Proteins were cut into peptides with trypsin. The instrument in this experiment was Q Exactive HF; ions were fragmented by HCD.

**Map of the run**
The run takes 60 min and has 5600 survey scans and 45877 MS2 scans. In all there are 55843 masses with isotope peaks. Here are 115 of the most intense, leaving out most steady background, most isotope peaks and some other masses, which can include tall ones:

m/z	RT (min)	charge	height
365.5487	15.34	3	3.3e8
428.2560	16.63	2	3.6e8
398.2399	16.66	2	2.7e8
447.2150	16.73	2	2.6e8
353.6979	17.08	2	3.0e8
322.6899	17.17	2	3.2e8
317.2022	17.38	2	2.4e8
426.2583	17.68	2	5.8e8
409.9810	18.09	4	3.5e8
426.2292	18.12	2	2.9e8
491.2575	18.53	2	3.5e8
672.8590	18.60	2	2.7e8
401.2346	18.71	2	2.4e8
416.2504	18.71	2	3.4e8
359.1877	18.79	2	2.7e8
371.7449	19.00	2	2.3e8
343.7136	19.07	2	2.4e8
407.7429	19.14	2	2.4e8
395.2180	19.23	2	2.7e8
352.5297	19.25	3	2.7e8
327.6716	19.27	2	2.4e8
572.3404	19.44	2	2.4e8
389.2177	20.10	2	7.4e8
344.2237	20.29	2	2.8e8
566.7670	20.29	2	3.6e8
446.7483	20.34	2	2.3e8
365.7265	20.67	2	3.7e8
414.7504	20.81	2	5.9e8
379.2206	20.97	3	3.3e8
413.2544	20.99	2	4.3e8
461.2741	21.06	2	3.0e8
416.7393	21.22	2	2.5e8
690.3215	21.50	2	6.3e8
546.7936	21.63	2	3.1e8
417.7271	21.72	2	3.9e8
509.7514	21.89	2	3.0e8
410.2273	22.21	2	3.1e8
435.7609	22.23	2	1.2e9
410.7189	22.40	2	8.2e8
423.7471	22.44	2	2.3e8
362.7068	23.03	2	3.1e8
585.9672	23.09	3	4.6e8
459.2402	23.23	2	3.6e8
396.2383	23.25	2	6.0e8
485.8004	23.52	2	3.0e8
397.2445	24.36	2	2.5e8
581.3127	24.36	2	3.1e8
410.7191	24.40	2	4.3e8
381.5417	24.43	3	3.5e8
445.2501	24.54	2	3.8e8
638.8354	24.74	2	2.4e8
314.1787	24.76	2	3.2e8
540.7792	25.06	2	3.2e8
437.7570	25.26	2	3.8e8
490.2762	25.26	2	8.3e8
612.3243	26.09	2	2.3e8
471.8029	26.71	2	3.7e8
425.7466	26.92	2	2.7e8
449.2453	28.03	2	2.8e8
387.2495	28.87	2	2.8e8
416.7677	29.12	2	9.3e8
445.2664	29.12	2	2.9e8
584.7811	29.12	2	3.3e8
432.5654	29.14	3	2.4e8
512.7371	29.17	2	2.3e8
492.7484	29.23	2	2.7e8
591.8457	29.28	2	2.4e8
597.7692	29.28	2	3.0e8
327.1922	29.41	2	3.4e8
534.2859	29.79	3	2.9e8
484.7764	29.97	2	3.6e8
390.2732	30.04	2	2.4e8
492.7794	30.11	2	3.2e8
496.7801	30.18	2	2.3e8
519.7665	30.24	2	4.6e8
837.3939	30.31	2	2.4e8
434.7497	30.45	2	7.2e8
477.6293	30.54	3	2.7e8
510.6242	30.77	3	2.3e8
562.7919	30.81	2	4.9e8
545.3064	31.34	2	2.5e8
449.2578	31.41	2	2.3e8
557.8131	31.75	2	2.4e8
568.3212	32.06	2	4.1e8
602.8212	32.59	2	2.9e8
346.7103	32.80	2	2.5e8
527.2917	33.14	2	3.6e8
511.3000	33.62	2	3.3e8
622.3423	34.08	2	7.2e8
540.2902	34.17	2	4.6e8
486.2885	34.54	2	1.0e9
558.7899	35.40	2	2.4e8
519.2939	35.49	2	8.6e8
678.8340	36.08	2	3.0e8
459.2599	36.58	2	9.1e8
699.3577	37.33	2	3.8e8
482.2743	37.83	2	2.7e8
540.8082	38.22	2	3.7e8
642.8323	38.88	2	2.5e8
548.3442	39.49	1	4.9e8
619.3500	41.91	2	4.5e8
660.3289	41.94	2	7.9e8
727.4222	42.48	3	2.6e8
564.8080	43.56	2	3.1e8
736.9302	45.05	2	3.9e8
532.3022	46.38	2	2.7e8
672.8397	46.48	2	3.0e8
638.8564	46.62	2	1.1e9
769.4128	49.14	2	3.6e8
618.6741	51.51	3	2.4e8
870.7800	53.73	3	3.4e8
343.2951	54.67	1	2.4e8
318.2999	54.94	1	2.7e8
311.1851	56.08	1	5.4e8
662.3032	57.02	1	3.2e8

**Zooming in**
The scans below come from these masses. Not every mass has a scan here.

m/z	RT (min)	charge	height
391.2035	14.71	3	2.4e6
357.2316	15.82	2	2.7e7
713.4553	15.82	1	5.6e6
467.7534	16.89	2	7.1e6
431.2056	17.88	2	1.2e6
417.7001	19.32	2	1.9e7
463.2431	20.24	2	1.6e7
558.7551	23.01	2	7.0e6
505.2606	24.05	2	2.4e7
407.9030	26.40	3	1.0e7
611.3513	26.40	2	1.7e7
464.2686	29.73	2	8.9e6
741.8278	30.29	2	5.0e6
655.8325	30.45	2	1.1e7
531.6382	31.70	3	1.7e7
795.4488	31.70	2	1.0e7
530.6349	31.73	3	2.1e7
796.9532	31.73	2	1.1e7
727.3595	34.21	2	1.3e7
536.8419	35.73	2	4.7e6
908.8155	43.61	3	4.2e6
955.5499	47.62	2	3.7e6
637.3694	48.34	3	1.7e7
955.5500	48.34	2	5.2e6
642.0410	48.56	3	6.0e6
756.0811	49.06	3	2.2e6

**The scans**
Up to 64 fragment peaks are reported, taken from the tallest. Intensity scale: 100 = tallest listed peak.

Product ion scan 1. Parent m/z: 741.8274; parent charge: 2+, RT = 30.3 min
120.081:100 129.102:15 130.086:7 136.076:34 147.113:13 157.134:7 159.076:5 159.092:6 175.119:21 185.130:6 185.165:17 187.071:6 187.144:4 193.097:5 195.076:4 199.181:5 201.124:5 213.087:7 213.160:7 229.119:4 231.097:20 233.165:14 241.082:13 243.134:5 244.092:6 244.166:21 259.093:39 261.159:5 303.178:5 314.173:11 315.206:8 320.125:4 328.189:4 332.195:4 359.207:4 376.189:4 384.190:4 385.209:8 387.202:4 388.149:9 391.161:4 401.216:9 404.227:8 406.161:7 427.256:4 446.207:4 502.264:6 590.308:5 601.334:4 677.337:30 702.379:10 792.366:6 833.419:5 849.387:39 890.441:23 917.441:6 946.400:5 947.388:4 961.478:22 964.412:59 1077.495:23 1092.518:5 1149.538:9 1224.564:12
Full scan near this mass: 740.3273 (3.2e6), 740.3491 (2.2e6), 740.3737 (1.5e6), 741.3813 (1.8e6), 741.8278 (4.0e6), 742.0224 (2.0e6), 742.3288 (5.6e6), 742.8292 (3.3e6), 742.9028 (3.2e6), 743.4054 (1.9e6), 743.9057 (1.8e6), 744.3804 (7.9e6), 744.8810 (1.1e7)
Best hit: EEFLDGDSWTQR
Confidence: 99%
Fragment matches: 175.12 = y(1) +R; 303.18 = y(2) +Q; 404.23 = y(3) +T; 590.31 = y(4) +W; 677.34 = y(5) +S; 792.37 = y(6) +D; 849.39 = y(7) +G; 964.41 = y(8) +D; 1077.50 = y(9) +L; 1224.56 = y(10) +F; 259.09 = b(2) +EE; 406.16 = b(3) +F; 387.20 = y(3)-NH3; 946.40 = y(8)-H2O; 947.39 = y(8)-NH3; 241.08 = b(2)-H2O; 388.15 = b(3)-H2O; 231.10 = a(2); 201.12 = internal-LD-CO; 229.12 = internal-LD; 233.17 = internal-FL-CO; 261.16 = internal-FL; 376.19 = internal-FLD; 120.08 = imm(F); 159.09 = imm(W)

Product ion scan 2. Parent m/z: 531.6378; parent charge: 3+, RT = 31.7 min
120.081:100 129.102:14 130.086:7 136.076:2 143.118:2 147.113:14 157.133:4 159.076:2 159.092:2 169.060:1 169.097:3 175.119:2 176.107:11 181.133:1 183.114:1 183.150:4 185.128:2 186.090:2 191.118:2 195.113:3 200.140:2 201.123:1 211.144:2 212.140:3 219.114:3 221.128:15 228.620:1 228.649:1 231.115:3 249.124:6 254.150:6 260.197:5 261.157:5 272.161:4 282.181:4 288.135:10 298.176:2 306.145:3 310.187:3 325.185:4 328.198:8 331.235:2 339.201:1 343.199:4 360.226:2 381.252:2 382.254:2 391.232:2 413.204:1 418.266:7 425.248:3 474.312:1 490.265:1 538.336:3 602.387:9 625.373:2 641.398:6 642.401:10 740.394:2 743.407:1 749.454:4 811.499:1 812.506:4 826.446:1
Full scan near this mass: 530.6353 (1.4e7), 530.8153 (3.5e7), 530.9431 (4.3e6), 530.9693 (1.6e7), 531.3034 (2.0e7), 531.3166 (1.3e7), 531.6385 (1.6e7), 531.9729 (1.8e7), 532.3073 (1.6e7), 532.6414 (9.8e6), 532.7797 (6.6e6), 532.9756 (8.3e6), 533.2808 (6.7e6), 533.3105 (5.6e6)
Best hit: KAQPLSDTFALSAIK at M+3
Confidence: 99%
Fragment matches: 147.11 = y(1) +K; 260.20 = y(2) +I; 331.24 = y(3) +A; 418.27 = y(4) +S; 602.39 = y(6) +AL; 749.45 = y(7) +F; 200.14 = b(2) +KA; 328.20 = b(3) +Q; 425.25 = b(4) +P; 538.34 = b(5) +L; 625.37 = b(6) +S; 740.39 = b(7) +D; 129.10 = y(1)-H2O; 130.09 = y(1)-NH3; 201.12 = y(4)-NH3²⁺; 183.11 = b(2)-NH3; 310.19 = b(3)-H2O; 261.16 = b(5)-NH3²⁺; 157.13 = internal-AL-CO; 159.08 = internal-SA; 183.15 = internal-PL-CO; 185.13 = internal-AL; 191.12 = internal-FA-CO; 211.14 = internal-PL; 219.11 = internal-FA; 221.13 = internal-TF-CO; 249.12 = internal-TF; 254.15 = internal-ALS-H2O; 272.16 = internal-ALS; 298.18 = internal-PLS; 339.20 = internal-QPL; 343.20 = internal-ALSA; 413.20 = internal-PLSD; 120.08 = imm(F)

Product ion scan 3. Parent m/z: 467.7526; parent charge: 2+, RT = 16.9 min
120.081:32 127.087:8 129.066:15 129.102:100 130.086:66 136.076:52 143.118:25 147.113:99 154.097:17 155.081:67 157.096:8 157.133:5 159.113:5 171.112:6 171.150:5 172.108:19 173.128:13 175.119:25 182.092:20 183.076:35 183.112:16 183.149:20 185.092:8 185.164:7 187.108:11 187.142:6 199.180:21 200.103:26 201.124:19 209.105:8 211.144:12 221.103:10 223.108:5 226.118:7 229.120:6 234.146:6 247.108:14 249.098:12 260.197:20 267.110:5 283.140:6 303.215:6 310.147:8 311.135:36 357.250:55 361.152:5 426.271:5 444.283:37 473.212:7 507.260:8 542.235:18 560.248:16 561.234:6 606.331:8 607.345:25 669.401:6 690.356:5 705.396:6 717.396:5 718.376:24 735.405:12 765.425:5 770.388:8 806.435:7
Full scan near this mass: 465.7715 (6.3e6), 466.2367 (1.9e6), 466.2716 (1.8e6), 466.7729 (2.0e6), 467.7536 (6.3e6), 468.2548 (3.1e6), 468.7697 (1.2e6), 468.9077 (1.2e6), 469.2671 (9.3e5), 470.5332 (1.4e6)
Best hit: QAQYSPLK
Confidence: 99%
Fragment matches: 147.11 = y(1) +K; 260.20 = y(2) +L; 357.25 = y(3) +P; 444.28 = y(4) +S; 607.35 = y(5) +Y; 735.41 = y(6) +Q; 806.44 = y(7) +A; 200.10 = b(2) +QA; 129.10 = y(1)-H2O; 130.09 = y(1)-NH3; 426.27 = y(4)-H2O; 717.40 = y(6)-H2O; 718.38 = y(6)-NH3; 182.09 = b(2)-H2O; 183.08 = b(2)-NH3; 310.15 = b(3)-H2O; 311.14 = b(3)-NH3; 473.21 = b(4)-H2O; 560.25 = b(5)-H2O; 561.23 = b(5)-NH3; 770.39 = b(7)-H2O; 172.11 = a(2); 157.10 = internal-SP-CO; 183.15 = internal-PL-CO; 185.09 = internal-SP; 211.14 = internal-PL; 136.08 = imm(Y)

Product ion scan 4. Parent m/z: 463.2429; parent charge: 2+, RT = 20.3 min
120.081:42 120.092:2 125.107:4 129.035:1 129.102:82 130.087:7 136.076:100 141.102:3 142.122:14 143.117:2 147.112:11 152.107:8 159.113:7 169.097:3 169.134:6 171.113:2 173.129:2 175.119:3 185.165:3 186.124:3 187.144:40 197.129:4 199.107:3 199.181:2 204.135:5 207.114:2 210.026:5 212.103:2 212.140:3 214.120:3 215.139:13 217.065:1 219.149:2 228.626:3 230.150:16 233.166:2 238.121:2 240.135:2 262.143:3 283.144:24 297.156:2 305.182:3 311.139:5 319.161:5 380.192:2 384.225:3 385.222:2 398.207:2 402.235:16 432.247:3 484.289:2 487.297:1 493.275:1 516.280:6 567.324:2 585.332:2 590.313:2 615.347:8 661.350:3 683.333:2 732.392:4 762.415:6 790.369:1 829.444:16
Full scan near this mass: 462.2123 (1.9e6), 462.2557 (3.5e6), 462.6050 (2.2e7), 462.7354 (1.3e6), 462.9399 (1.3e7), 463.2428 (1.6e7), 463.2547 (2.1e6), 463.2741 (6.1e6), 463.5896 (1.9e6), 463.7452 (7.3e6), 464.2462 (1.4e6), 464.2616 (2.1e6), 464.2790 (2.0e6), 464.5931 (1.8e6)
Best hit: YFVNPTGK
Confidence: 99%
Fragment matches: 147.11 = y(1) +K; 204.14 = y(2) +G; 305.18 = y(3) +T; 402.24 = y(4) +P; 516.28 = y(5) +N; 615.35 = y(6) +V; 762.42 = y(7) +F; 311.14 = b(2) +YF; 129.10 = y(1)-H2O; 130.09 = y(1)-NH3; 186.12 = y(2)-H2O; 384.23 = y(4)-H2O; 283.14 = a(2); 171.11 = internal-PT-CO; 199.11 = internal-PT; 212.10 = internal-NP; 214.12 = internal-VN; 120.08 = imm(F); 136.08 = imm(Y)

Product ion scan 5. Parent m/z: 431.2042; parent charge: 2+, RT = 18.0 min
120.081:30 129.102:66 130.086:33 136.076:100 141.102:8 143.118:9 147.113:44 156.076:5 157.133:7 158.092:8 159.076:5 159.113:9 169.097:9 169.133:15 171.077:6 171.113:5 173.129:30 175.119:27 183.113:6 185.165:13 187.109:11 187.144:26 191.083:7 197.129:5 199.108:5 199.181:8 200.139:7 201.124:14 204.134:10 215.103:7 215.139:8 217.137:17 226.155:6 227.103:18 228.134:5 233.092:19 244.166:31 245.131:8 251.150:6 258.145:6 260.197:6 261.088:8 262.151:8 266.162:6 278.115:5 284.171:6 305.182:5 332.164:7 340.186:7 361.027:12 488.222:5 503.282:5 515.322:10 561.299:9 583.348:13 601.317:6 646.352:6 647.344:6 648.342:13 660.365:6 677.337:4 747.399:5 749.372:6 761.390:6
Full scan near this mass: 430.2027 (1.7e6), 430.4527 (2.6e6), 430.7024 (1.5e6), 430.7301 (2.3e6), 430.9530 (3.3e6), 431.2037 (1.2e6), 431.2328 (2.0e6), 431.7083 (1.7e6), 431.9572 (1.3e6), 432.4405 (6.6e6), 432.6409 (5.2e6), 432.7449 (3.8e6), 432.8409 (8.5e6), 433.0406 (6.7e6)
Best hit: no reliable match

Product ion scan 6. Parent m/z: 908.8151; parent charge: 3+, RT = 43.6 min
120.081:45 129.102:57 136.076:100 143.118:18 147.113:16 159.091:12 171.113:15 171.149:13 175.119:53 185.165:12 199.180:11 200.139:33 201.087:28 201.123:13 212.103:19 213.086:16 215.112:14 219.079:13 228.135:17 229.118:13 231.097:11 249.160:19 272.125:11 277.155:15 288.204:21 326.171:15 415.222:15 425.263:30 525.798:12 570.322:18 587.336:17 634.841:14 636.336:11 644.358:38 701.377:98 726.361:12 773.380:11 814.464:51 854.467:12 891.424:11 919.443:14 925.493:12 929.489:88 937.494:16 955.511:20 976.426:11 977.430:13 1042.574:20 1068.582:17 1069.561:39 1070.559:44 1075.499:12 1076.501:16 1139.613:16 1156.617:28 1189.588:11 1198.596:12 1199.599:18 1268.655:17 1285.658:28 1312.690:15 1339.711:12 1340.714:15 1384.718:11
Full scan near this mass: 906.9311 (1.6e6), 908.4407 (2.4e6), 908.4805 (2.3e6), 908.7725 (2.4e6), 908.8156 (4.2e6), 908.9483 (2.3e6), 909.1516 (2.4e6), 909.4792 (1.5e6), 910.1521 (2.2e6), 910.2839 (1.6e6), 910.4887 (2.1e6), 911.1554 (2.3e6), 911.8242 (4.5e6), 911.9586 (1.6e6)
Best hit: ETIAKPDVTLAEAVENIDIGGPAMIR at M+1
Confidence: 99%
Fragment matches: 175.12 = y(1) +R; 288.20 = y(2) +I; 587.34 = y(5) +PAM; 644.36 = y(6) +G; 701.38 = y(7) +G; 814.46 = y(8) +I; 929.49 = y(9) +D; 1042.57 = y(10) +I; 1156.62 = y(11) +N; 1285.66 = y(12) +E; 1384.72 = y(13) +V; 231.10 = b(2) +ET; 415.22 = b(4) +IA; 854.47 = b(8); 955.51 = b(9) +T; 1068.58 = b(10) +L; 570.32 = b(11)²⁺ +A; 634.84 = b(12)²⁺ +E; 1339.71 = b(13) +A; 213.09 = b(2)-H2O; 326.17 = b(3)-H2O; 937.49 = b(9)-H2O; 525.80 = b(10)-H2O²⁺; 143.12 = internal-AV-CO; 171.11 = internal-AV; 200.14 = internal-AK; 201.09 = internal-AE; 201.12 = internal-VT; 212.10 = internal-GGP; 228.14 = internal-NI; 229.12 = internal-VE; 272.13 = internal-AEA; 1340.71 = b(13) 13C

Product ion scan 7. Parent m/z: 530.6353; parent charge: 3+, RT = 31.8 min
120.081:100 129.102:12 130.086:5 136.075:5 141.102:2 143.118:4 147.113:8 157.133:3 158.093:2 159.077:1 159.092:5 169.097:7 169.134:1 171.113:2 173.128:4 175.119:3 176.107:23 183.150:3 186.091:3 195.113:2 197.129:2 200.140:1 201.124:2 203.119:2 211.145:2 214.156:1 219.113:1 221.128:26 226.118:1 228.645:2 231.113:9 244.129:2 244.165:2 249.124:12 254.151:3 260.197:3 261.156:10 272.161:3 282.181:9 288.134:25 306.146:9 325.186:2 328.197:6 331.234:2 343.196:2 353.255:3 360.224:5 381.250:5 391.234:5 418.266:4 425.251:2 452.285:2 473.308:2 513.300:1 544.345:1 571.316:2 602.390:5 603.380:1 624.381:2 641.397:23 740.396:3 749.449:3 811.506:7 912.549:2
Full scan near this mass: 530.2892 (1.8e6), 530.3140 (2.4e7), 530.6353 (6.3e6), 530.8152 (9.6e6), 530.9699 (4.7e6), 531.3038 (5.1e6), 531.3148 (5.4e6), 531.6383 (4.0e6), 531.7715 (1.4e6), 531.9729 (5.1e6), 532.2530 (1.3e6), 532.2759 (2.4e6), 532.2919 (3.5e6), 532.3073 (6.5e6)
Best hit: KAQPLSDTFALSAIK
Confidence: 99%
Fragment matches: 147.11 = y(1) +K; 260.20 = y(2) +I; 331.23 = y(3) +A; 418.27 = y(4) +S; 602.39 = y(6) +AL; 749.45 = y(7) +F; 200.14 = b(2) +KA; 328.20 = b(3) +Q; 425.25 = b(4) +P; 740.40 = b(7) +LSD; 129.10 = y(1)-H2O; 130.09 = y(1)-NH3; 201.12 = y(4)-NH3²⁺; 261.16 = b(5)-NH3²⁺; 254.15 = internal-ALS-H2O; 272.16 = internal-ALS; 343.20 = internal-ALSA; 120.08 = imm(F)

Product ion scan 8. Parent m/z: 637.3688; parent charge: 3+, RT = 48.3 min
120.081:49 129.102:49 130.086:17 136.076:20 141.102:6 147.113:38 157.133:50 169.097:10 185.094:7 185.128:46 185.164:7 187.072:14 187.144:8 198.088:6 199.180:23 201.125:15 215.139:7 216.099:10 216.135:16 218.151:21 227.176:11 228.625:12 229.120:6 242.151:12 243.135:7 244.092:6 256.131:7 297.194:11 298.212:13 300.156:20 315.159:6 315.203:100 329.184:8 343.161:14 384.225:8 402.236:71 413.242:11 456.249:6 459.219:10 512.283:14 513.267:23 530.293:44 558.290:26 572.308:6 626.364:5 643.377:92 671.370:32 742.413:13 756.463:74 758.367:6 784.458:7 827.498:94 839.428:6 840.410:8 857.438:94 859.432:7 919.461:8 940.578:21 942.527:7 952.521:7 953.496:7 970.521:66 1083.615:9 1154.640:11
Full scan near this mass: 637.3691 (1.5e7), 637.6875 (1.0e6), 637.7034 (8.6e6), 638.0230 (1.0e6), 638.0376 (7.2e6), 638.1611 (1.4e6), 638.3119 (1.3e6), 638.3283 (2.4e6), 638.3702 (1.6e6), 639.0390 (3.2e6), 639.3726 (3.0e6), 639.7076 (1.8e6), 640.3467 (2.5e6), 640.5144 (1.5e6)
Best hit: SKNEVIADIIALLQSPAK
Confidence: 99%
Fragment matches: 147.11 = y(1) +K; 218.15 = y(2) +A; 315.20 = y(3) +P; 402.24 = y(4) +S; 530.29 = y(5) +Q; 643.38 = y(6) +L; 756.46 = y(7) +L; 827.50 = y(8) +A; 940.58 = y(9) +I; 216.14 = b(2) +SK; 459.22 = b(4) +NE; 558.29 = b(5) +V; 671.37 = b(6) +I; 742.41 = b(7) +A; 857.44 = b(8) +D; 970.52 = b(9) +I; 1083.62 = b(10) +I; 1154.64 = b(11) +A; 129.10 = y(1)-H2O; 130.09 = y(1)-NH3; 201.13 = y(2)-NH3; 297.19 = y(3)-H2O; 384.23 = y(4)-H2O; 512.28 = y(5)-H2O; 513.27 = y(5)-NH3; 839.43 = b(8)-H2O; 840.41 = b(8)-NH3; 952.52 = b(9)-H2O; 953.50 = b(9)-NH3; 942.53 = a(9); 141.10 = internal-PA-CO; 157.13 = internal-IA-CO; 169.10 = internal-PA; 185.09 = internal-SP; 185.13 = internal-IA; 187.07 = internal-AD; 198.09 = internal-QS-H2O; 199.18 = internal-II-CO; 216.10 = internal-QS; 227.18 = internal-II; 229.12 = internal-EV; 242.15 = internal-LQ; 244.09 = internal-NE; 256.13 = internal-SPA; 298.21 = internal-IIA; 300.16 = internal-IAD; 329.18 = internal-LQS; 343.16 = internal-NEV; 413.24 = internal-EVIA; 456.25 = internal-NEVI

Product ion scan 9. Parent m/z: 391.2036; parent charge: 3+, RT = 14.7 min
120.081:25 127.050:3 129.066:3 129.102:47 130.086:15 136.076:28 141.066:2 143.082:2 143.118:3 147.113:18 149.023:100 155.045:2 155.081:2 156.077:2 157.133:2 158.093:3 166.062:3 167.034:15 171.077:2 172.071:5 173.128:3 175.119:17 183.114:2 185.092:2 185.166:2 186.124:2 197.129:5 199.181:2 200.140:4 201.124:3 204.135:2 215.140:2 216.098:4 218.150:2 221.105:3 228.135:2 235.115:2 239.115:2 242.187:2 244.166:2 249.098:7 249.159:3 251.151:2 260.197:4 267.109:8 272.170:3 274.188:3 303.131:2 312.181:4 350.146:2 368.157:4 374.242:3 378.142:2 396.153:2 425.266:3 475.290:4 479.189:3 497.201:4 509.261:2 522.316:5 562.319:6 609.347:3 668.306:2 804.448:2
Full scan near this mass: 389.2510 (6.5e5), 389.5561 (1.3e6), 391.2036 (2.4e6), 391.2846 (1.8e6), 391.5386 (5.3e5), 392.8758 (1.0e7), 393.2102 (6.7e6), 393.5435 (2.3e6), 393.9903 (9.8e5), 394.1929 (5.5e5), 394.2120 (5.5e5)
Best hit: TEHELSTNLK
Confidence: 99%
Fragment matches: 147.11 = y(1) +K; 260.20 = y(2) +L; 374.24 = y(3) +N; 475.29 = y(4) +T; 562.32 = y(5) +S; 804.45 = y(7) +EL; 368.16 = b(3) +TEH; 497.20 = b(4) +E; 129.10 = y(1)-H2O; 130.09 = y(1)-NH3; 242.19 = y(2)-H2O; 350.15 = b(3)-H2O; 479.19 = b(4)-H2O

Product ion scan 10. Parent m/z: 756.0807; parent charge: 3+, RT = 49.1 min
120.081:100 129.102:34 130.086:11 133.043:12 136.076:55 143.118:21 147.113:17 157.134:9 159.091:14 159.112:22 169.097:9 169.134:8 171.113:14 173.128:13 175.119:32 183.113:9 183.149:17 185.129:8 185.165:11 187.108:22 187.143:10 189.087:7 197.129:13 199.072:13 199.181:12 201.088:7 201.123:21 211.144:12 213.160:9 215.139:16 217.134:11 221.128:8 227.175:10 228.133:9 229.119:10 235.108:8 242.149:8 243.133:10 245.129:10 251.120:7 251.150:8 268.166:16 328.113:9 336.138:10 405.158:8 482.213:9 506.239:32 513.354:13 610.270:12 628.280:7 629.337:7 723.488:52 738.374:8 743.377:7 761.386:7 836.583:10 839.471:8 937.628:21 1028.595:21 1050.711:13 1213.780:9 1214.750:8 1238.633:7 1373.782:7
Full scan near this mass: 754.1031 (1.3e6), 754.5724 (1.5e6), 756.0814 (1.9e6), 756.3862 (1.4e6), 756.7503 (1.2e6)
Best hit: VSVTFDPFC(+57.02)YLTLPLPLKR
Confidence: 99%
Fragment matches: 175.12 = y(1) +R; 513.35 = y(4) +PLK; 723.49 = y(6) +PL; 836.58 = y(7) +L; 937.63 = y(8) +T; 1050.71 = y(9) +L; 1213.78 = y(10) +Y; 1373.78 = y(11) +C(+57.02); 187.11 = b(2) +VS; 169.10 = b(2)-H2O; 268.17 = b(3)-H2O; 159.11 = a(2); 120.08 = imm(F); 133.04 = imm(C(cam)); 136.08 = imm(Y)

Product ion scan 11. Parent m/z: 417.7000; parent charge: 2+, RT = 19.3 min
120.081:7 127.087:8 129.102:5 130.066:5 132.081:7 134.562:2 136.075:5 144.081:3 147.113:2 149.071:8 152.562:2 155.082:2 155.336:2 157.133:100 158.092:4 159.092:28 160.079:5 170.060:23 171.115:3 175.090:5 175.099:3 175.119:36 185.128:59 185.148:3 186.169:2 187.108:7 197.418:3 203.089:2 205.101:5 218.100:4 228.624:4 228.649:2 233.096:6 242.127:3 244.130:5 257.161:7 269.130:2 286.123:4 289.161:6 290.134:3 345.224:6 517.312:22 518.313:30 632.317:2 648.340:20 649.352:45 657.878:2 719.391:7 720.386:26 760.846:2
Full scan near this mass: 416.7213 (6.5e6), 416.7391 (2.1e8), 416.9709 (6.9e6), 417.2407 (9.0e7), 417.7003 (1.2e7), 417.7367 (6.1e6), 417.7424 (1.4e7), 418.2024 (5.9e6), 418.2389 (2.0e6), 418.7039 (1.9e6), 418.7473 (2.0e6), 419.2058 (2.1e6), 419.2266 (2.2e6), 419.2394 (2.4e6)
Best hit: no peptide assigned

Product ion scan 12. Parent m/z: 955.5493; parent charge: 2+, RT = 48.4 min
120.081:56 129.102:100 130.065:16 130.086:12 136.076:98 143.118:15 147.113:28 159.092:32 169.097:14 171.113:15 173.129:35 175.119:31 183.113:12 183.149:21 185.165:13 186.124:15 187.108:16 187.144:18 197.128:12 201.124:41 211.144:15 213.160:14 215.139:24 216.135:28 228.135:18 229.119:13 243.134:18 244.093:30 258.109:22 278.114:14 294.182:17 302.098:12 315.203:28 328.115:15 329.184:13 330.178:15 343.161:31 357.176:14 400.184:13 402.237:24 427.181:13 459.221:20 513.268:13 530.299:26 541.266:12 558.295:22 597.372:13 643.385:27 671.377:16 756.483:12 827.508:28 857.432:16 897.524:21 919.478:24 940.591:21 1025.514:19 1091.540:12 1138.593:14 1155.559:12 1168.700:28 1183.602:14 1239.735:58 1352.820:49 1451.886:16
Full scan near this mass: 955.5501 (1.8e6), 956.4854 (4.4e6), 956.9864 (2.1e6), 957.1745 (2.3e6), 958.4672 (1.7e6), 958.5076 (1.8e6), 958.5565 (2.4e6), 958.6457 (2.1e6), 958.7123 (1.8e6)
Same neutral mass as scan 8, at another charge and at about the same time. Recurring here: that scan's b(8), y(1), y(3), y(4), y(5), y(6), y(8) and y(9).
Best hit: SKNEVIADIIALLQSPAK
Confidence: 99%
Fragment matches: 147.11 = y(1) +K; 315.20 = y(3) +PA; 402.24 = y(4) +S; 530.30 = y(5) +Q; 643.39 = y(6) +L; 827.51 = y(8) +AL; 940.59 = y(9) +I; 1168.70 = y(11) +DI; 1239.74 = y(12) +A; 1352.82 = y(13) +I; 1451.89 = y(14) +V; 216.14 = b(2) +SK; 330.18 = b(3) +N; 459.22 = b(4) +E; 558.30 = b(5) +V; 671.38 = b(6) +I; 857.43 = b(8) +AD; 129.10 = y(1)-H2O; 130.09 = y(1)-NH3; 201.12 = y(2)-NH3; 513.27 = y(5)-NH3; 541.27 = b(5)-NH3; 329.18 = internal-LQS; 343.16 = internal-NEV

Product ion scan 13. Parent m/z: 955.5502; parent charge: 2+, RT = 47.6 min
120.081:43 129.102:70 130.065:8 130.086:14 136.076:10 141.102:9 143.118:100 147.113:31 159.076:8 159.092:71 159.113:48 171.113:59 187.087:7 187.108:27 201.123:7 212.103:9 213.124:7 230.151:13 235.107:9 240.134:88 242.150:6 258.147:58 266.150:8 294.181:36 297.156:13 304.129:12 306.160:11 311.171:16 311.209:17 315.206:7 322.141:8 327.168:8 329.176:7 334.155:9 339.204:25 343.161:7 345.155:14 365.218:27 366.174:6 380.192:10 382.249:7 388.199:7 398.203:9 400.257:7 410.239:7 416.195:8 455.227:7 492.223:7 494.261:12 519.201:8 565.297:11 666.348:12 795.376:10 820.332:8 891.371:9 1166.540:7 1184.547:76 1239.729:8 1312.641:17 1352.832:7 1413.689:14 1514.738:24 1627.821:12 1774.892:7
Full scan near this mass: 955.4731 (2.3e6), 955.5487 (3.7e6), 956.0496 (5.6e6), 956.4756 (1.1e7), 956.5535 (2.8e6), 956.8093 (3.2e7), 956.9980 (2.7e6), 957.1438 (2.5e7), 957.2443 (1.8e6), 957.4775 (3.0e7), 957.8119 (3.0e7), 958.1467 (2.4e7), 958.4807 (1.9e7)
Same precursor as scan 12. Recurring here: that scan's y(1), y(3), y(12) and y(13).
Best hit: SKNEVIADIIALLQSPAK
Confidence: 60%
Runners-up: another sequence or form (prob. 40%)
Fragment matches: 147.11 = y(1) +K; 315.21 = y(3) +PA; 1239.73 = y(12); 1352.83 = y(13) +I; 129.10 = y(1)-H2O; 130.09 = y(1)-NH3; 201.12 = y(2)-NH3
Probably mixed in: GLSVASAWFSSFLTTKPYEETAEAFK/3 at m/z 956.47, with 171.11 = b(2); 258.15 = b(3); 294.18 = y(2); 365.22 = y(3); 494.26 = y(4); 565.30 = y(5); 666.35 = y(6); 1184.55 = y(10); 1312.64 = y(11); 1413.69 = y(12); 1514.74 = y(13); 1627.82 = y(14); 1774.89 = y(15)

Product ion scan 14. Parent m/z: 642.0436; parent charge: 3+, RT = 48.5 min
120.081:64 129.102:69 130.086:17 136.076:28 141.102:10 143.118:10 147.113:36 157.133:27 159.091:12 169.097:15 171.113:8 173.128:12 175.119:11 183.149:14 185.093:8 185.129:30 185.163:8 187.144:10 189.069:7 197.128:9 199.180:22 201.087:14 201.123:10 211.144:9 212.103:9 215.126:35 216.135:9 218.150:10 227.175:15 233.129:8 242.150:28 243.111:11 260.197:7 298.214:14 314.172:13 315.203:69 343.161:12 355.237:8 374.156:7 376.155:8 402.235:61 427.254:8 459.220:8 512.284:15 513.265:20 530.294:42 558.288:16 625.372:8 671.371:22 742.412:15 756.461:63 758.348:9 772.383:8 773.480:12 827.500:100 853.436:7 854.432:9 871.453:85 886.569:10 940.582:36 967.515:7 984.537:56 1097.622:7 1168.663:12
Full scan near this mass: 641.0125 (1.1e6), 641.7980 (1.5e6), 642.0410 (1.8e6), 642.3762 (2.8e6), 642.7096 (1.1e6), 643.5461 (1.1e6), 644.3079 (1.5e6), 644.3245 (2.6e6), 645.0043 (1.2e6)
Best hit: unassigned

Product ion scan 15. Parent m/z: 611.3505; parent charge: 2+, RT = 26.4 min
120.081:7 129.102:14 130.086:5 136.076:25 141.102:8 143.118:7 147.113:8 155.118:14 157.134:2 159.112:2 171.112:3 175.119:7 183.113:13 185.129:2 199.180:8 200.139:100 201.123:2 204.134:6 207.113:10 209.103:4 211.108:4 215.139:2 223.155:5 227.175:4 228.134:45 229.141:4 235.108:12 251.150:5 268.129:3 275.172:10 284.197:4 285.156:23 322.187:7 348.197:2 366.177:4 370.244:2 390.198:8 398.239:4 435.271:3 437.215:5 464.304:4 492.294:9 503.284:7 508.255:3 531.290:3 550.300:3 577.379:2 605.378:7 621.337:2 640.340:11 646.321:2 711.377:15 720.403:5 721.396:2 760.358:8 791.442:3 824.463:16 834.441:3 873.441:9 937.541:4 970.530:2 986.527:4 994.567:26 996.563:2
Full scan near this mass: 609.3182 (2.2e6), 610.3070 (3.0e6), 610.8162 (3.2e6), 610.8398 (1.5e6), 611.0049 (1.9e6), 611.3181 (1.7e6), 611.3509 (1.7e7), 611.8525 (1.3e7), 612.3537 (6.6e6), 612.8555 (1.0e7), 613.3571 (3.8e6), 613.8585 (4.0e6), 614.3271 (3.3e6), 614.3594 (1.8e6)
Best hit: NIGIIAHIDAGK
Confidence: 99%
Fragment matches: 147.11 = y(1) +K; 204.13 = y(2) +G; 275.17 = y(3) +A; 390.20 = y(4) +D; 503.28 = y(5) +I; 640.34 = y(6) +H; 711.38 = y(7) +A; 824.46 = y(8) +I; 937.54 = y(9) +I; 994.57 = y(10) +G; 228.13 = b(2) +NI; 285.16 = b(3) +G; 398.24 = b(4) +I; 129.10 = y(1)-H2O; 130.09 = y(1)-NH3; 211.11 = b(2)-NH3; 268.13 = b(3)-NH3; 200.14 = a(2); 370.24 = a(4); 143.12 = internal-IG-CO; 157.13 = internal-IA-CO; 171.11 = internal-IG; 185.13 = internal-IA; 199.18 = internal-II-CO; 209.10 = internal-AH; 223.16 = internal-HI-CO; 227.18 = internal-II; 251.15 = internal-HI; 284.20 = internal-IGI; 322.19 = internal-IAH; 366.18 = internal-HID; 435.27 = internal-IIAH; 437.22 = internal-AHID

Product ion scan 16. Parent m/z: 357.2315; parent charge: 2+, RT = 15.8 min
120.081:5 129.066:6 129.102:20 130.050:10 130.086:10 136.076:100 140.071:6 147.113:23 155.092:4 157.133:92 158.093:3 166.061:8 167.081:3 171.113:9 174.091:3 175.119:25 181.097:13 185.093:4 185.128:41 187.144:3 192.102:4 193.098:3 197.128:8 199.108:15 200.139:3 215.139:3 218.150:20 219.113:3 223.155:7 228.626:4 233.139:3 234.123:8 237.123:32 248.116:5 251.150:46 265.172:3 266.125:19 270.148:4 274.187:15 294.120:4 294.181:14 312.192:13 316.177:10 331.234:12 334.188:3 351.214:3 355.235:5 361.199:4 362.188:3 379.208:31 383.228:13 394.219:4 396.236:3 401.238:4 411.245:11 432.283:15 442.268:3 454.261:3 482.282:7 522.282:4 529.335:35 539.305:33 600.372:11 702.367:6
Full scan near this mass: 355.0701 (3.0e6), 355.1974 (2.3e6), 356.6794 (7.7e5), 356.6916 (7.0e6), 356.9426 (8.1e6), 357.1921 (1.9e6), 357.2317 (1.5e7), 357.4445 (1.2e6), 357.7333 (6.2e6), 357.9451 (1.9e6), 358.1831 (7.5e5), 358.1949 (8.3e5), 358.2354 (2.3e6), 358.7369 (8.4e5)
Best hit: IAPTLAK
Confidence: 95%
Fragment matches: 147.11 = y(1) +K; 218.15 = y(2) +A; 331.23 = y(3) +L; 432.28 = y(4) +T; 529.34 = y(5) +P; 265.17 = y(5)²⁺; 600.37 = y(6) +A; 185.13 = b(2) +IA; 383.23 = b(4) +PT; 129.10 = y(1)-H2O; 130.09 = y(1)-NH3; 200.14 = y(2)-H2O; 157.13 = a(2); 355.24 = a(4); 294.18 = internal-PTL-H2O; 312.19 = internal-PTL
Probably mixed in: LHQIETYGAHVR/4 at m/z 356.69, with 175.12 = y(1); 251.15 = b(2); 274.19 = y(2); 379.21 = b(3); 411.25 = y(3); 482.28 = y(4); 539.31 = y(5); 702.37 = y(6)

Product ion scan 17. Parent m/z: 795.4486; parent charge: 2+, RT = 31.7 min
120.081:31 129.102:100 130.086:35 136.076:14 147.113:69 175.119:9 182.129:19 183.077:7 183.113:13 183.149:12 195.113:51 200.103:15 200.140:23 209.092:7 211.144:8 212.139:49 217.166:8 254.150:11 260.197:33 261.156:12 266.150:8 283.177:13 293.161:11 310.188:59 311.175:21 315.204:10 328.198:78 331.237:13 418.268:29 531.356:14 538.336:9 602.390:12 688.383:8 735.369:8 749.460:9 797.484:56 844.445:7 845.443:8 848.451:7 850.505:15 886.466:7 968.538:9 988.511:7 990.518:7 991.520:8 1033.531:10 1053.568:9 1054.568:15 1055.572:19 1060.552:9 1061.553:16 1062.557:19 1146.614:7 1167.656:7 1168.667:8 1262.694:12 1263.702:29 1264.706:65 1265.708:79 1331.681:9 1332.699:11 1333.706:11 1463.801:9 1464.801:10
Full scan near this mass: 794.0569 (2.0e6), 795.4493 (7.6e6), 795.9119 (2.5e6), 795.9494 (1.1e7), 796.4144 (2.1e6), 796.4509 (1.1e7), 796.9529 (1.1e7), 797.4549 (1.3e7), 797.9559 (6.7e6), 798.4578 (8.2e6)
The same neutral mass as scan 7, in a different charge state and at about the same time. Recurring here: that scan's b(2), b(3), y(1), y(2), y(3), y(4), y(6) and y(7).
Best hit: KAQPLSDTFALSAIK
Confidence: 99%
Fragment matches: 147.11 = y(1) +K; 260.20 = y(2) +I; 331.24 = y(3) +A; 418.27 = y(4) +S; 531.36 = y(5) +L; 602.39 = y(6) +A; 749.46 = y(7) +F; 850.51 = y(8) +T; 1262.69 = y(12); 200.14 = b(2) +KA; 328.20 = b(3) +Q; 538.34 = b(5) +PL; 988.51 = b(9); 129.10 = y(1)-H2O; 130.09 = y(1)-NH3; 182.13 = b(2)-H2O; 183.11 = b(2)-NH3; 310.19 = b(3)-H2O; 311.18 = b(3)-NH3; 120.08 = imm(F)

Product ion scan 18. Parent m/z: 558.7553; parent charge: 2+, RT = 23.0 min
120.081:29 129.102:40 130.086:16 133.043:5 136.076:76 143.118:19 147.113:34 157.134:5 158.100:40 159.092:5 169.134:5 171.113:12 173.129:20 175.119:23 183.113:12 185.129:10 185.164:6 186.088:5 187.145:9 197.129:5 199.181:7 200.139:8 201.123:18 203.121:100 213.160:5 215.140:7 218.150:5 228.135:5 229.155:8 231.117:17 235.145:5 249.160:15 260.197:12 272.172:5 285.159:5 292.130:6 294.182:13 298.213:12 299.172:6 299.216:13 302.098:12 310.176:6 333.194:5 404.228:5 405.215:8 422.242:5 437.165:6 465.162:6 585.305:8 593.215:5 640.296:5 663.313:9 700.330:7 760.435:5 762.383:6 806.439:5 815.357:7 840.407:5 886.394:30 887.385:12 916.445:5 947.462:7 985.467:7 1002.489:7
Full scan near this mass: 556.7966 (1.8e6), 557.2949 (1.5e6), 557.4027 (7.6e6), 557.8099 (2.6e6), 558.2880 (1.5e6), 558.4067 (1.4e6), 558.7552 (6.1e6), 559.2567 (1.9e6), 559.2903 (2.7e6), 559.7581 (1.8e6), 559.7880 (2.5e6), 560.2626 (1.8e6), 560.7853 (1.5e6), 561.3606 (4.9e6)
Best hit: MVADDYQFK
Confidence: 99%
Fragment matches: 147.11 = y(1) +K; 294.18 = y(2) +F; 422.24 = y(3) +Q; 585.31 = y(4) +Y; 700.33 = y(5) +D; 815.36 = y(6) +D; 886.39 = y(7) +A; 985.47 = y(8) +V; 231.12 = b(2) +MV; 129.10 = y(1)-H2O; 130.09 = y(1)-NH3; 404.23 = y(3)-H2O; 405.22 = y(3)-NH3; 203.12 = a(2); 143.12 = internal-VA-CO; 171.11 = internal-VA; 292.13 = internal-YQ; 302.10 = internal-ADD; 465.16 = internal-ADDY; 120.08 = imm(F); 136.08 = imm(Y)

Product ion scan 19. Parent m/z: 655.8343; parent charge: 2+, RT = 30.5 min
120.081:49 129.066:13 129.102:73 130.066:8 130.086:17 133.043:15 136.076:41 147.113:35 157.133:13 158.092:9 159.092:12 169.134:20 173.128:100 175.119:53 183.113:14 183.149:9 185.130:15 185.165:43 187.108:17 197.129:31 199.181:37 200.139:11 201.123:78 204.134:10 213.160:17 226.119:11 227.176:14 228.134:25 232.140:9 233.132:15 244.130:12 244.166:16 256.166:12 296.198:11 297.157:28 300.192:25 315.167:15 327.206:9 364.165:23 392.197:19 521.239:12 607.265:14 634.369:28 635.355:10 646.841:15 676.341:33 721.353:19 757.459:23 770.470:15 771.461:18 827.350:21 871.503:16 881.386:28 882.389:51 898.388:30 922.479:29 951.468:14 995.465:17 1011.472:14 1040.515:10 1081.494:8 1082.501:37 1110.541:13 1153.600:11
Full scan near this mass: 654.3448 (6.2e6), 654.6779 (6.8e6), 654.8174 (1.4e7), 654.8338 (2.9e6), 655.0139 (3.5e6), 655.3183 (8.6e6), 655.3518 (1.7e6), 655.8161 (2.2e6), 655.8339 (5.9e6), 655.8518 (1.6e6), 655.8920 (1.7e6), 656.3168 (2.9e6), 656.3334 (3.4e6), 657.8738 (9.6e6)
Best hit: TVVIAGYGWC(+57.02)GK
Confidence: 99%
Fragment matches: 147.11 = y(1) +K; 204.13 = y(2) +G; 364.17 = y(3) +C(+57.02); 607.27 = y(5) +GW; 827.35 = y(7) +GY; 898.39 = y(8) +A; 1011.47 = y(9) +I; 1110.54 = y(10) +V; 201.12 = b(2) +TV; 300.19 = b(3) +V; 129.10 = y(1)-H2O; 130.09 = y(1)-NH3; 187.11 = y(2)-NH3; 183.11 = b(2)-H2O; 173.13 = a(2); 133.04 = imm(C(cam)); 136.08 = imm(Y); 159.09 = imm(W)
Probably mixed in: AGVSIC(+57.02)SLENMK/2 at m/z 654.82, with 129.07 = b(2); 228.13 = b(3); 315.17 = b(4); 392.20 = y(3); 521.24 = y(4); 721.35 = y(6); 881.39 = y(7)

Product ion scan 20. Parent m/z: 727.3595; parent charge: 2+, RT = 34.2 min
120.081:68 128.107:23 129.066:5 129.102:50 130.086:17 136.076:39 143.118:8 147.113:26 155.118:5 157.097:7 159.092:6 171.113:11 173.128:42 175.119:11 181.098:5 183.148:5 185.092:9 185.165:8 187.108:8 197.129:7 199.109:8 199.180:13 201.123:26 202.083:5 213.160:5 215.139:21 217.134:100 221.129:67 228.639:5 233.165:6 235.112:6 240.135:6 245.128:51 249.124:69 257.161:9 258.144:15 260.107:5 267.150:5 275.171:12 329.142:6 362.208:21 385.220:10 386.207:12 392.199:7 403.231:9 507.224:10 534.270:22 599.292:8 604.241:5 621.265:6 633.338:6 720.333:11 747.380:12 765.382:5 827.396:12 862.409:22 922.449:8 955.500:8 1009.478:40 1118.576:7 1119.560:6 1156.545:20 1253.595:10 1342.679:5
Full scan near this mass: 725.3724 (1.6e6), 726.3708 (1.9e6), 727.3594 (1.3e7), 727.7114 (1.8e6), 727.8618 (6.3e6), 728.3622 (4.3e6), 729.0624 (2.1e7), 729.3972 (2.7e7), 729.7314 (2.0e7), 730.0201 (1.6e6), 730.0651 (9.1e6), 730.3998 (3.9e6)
Best hit: VTPFFDNVMQQK
Confidence: 99%
Fragment matches: 147.11 = y(1) +K; 275.17 = y(2) +Q; 403.23 = y(3) +Q; 534.27 = y(4) +M; 633.34 = y(5) +V; 747.38 = y(6) +N; 862.41 = y(7) +D; 1009.48 = y(8) +F; 1156.55 = y(9) +F; 1253.60 = y(10) +P; 201.12 = b(2) +VT; 129.10 = y(1)-H2O; 130.09 = y(1)-NH3; 257.16 = y(2)-H2O; 258.14 = y(2)-NH3; 385.22 = y(3)-H2O; 386.21 = y(3)-NH3; 173.13 = a(2); 392.20 = internal-PFF; 507.22 = internal-PFFD; 621.27 = internal-PFFDN; 720.33 = internal-PFFDNV; 120.08 = imm(F)

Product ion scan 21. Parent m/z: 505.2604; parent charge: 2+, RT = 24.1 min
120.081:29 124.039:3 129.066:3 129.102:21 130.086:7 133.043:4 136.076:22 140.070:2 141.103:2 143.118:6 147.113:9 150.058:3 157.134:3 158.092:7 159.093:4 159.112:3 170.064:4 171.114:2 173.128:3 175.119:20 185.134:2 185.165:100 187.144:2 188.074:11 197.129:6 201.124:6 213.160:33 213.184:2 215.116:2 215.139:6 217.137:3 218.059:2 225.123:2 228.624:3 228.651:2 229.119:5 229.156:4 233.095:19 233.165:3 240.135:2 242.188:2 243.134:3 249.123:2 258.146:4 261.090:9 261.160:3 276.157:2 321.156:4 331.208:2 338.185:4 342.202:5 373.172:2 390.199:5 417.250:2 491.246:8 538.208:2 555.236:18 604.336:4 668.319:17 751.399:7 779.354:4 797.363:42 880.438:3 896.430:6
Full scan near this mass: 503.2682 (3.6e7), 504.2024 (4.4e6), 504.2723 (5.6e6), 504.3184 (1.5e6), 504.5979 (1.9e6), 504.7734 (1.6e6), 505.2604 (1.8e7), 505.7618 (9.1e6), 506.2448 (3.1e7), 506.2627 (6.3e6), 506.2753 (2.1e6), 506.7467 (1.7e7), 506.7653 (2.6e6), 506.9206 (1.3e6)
Best hit: LVEIGC(+57.02)YR
Confidence: 95%
Fragment matches: 175.12 = y(1) +R; 338.19 = y(2) +Y; 555.24 = y(4) +GC(+57.02); 668.32 = y(5) +I; 797.36 = y(6) +E; 896.43 = y(7) +V; 213.16 = b(2) +LV; 342.20 = b(3) +E; 158.09 = y(1)-NH3; 321.16 = y(2)-NH3; 538.21 = y(4)-NH3; 779.35 = y(6)-H2O; 185.17 = a(2); 143.12 = internal-IG-CO; 171.11 = internal-IG; 201.12 = internal-VE-CO; 215.14 = internal-EI-CO; 218.06 = internal-GC(+57.02); 225.12 = internal-EI-H2O; 229.12 = internal-VE; 243.13 = internal-EI; 133.04 = imm(C(cam)); 136.08 = imm(Y)
Probably mixed in: MEFLTNEK/2 at m/z 506.24, with 147.11 = y(1); 261.09 = b(2); 276.16 = y(2); 390.20 = y(3); 491.25 = y(4); 751.40 = y(6); 880.44 = y(7)

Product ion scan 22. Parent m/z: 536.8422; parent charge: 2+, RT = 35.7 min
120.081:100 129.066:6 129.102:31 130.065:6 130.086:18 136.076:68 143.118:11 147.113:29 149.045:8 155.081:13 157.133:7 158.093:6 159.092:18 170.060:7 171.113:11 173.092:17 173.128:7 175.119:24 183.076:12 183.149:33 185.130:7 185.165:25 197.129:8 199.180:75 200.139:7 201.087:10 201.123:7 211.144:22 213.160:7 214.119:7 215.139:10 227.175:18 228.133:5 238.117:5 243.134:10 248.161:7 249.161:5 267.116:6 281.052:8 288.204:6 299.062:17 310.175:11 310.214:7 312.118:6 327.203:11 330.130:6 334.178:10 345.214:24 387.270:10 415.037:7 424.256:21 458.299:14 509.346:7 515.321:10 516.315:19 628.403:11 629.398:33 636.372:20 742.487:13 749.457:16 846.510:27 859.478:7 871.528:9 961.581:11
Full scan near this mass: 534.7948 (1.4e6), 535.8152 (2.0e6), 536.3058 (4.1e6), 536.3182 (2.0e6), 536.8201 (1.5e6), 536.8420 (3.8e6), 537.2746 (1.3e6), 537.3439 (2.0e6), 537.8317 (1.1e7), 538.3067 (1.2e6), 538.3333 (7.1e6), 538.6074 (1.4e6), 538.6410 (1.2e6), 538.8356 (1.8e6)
Best hit: IIPLVNIYK
Confidence: 85%
Runners-up: another sequence or form (prob. 15%)
Fragment matches: 147.11 = y(1) +K; 310.18 = y(2) +Y; 636.37 = y(5) +VNI; 749.46 = y(6) +L; 846.51 = y(7) +P; 227.18 = b(2) +II; 129.10 = y(1)-H2O; 130.09 = y(1)-NH3; 199.18 = a(2); 310.21 = internal-PLV; 327.20 = internal-LVN; 424.26 = internal-PLVN; 136.08 = imm(Y)
Probably mixed in: IGYLLGLPTK/2 at m/z 537.83, with 171.11 = b(2); 248.16 = y(2); 334.18 = b(3); 345.21 = y(3); 458.30 = y(4); 515.32 = y(5); 628.40 = y(6)

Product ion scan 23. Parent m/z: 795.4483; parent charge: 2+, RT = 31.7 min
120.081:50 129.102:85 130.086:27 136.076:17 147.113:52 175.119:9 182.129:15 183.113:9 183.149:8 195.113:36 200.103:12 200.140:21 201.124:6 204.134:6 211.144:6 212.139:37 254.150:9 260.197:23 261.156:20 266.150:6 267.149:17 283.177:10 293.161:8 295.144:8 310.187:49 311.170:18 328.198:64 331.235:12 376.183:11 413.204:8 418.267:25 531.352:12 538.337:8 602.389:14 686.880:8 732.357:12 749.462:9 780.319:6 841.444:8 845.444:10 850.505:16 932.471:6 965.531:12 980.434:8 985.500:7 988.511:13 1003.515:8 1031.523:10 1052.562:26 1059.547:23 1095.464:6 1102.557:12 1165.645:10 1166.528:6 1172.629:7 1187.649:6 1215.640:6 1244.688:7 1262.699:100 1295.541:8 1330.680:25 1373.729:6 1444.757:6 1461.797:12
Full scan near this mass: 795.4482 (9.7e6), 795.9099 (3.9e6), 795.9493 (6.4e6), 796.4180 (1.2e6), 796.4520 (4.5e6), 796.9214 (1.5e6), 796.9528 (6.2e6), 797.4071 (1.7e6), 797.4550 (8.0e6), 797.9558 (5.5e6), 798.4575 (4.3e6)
Same precursor as scan 17 and at about the same time. Recurring here: that scan's y(2), y(3), y(4), y(5), y(6), y(7), y(8) and y(12).
Best hit: KAQPLSDTFALSAIK
Confidence: 99%
Fragment matches: 147.11 = y(1) +K; 260.20 = y(2) +I; 331.24 = y(3) +A; 418.27 = y(4) +S; 531.35 = y(5) +L; 602.39 = y(6) +A; 749.46 = y(7) +F; 850.51 = y(8) +T; 965.53 = y(9) +D; 1052.56 = y(10) +S; 1165.65 = y(11) +L; 1262.70 = y(12) +P; 1461.80 = y(14) +AQ; 200.14 = b(2) +KA; 328.20 = b(3) +Q; 538.34 = b(5) +PL; 841.44 = b(8) +SDT; 988.51 = b(9) +F; 1059.55 = b(10) +A; 1172.63 = b(11) +L; 129.10 = y(1)-H2O; 130.09 = y(1)-NH3; 1244.69 = y(12)-H2O; 1373.73 = y(13)-NH3; 686.88 = y(13)-H2O²⁺; 1444.76 = y(14)-NH3; 182.13 = b(2)-H2O; 183.11 = b(2)-NH3; 310.19 = b(3)-H2O; 311.17 = b(3)-NH3; 183.15 = internal-PL-CO; 200.10 = internal-AQ; 201.12 = internal-LS; 211.14 = internal-PL; 413.20 = internal-PLSD; 120.08 = imm(F)

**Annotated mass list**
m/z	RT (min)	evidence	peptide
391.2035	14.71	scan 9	TEHELSTNLK
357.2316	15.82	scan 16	IAPTLAK
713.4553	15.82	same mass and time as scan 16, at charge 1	IAPTLAK
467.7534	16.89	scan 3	QAQYSPLK
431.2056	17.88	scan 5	no label
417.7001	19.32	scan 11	no label
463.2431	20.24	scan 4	YFVNPTGK
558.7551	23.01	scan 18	MVADDYQFK
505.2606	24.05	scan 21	LVEIGC(+57.02)YR
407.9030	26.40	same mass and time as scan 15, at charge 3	NIGIIAHIDAGK
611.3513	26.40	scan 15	NIGIIAHIDAGK
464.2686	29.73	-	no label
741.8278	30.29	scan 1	EEFLDGDSWTQR
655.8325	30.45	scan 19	TVVIAGYGWC(+57.02)GK
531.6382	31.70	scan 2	KAQPLSDTFALSAIK at M+3
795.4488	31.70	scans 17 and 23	KAQPLSDTFALSAIK
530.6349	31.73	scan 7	KAQPLSDTFALSAIK
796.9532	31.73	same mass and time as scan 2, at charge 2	KAQPLSDTFALSAIK at M+3
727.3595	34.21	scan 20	VTPFFDNVMQQK
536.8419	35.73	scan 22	IIPLVNIYK
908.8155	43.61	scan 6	ETIAKPDVTLAEAVENIDIGGPAMIR at M+1
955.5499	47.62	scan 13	SKNEVIADIIALLQSPAK (uncertain)
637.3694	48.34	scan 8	SKNEVIADIIALLQSPAK
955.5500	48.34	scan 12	SKNEVIADIIALLQSPAK
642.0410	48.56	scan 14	no label
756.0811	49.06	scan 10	VSVTFDPFC(+57.02)YLTLPLPLKR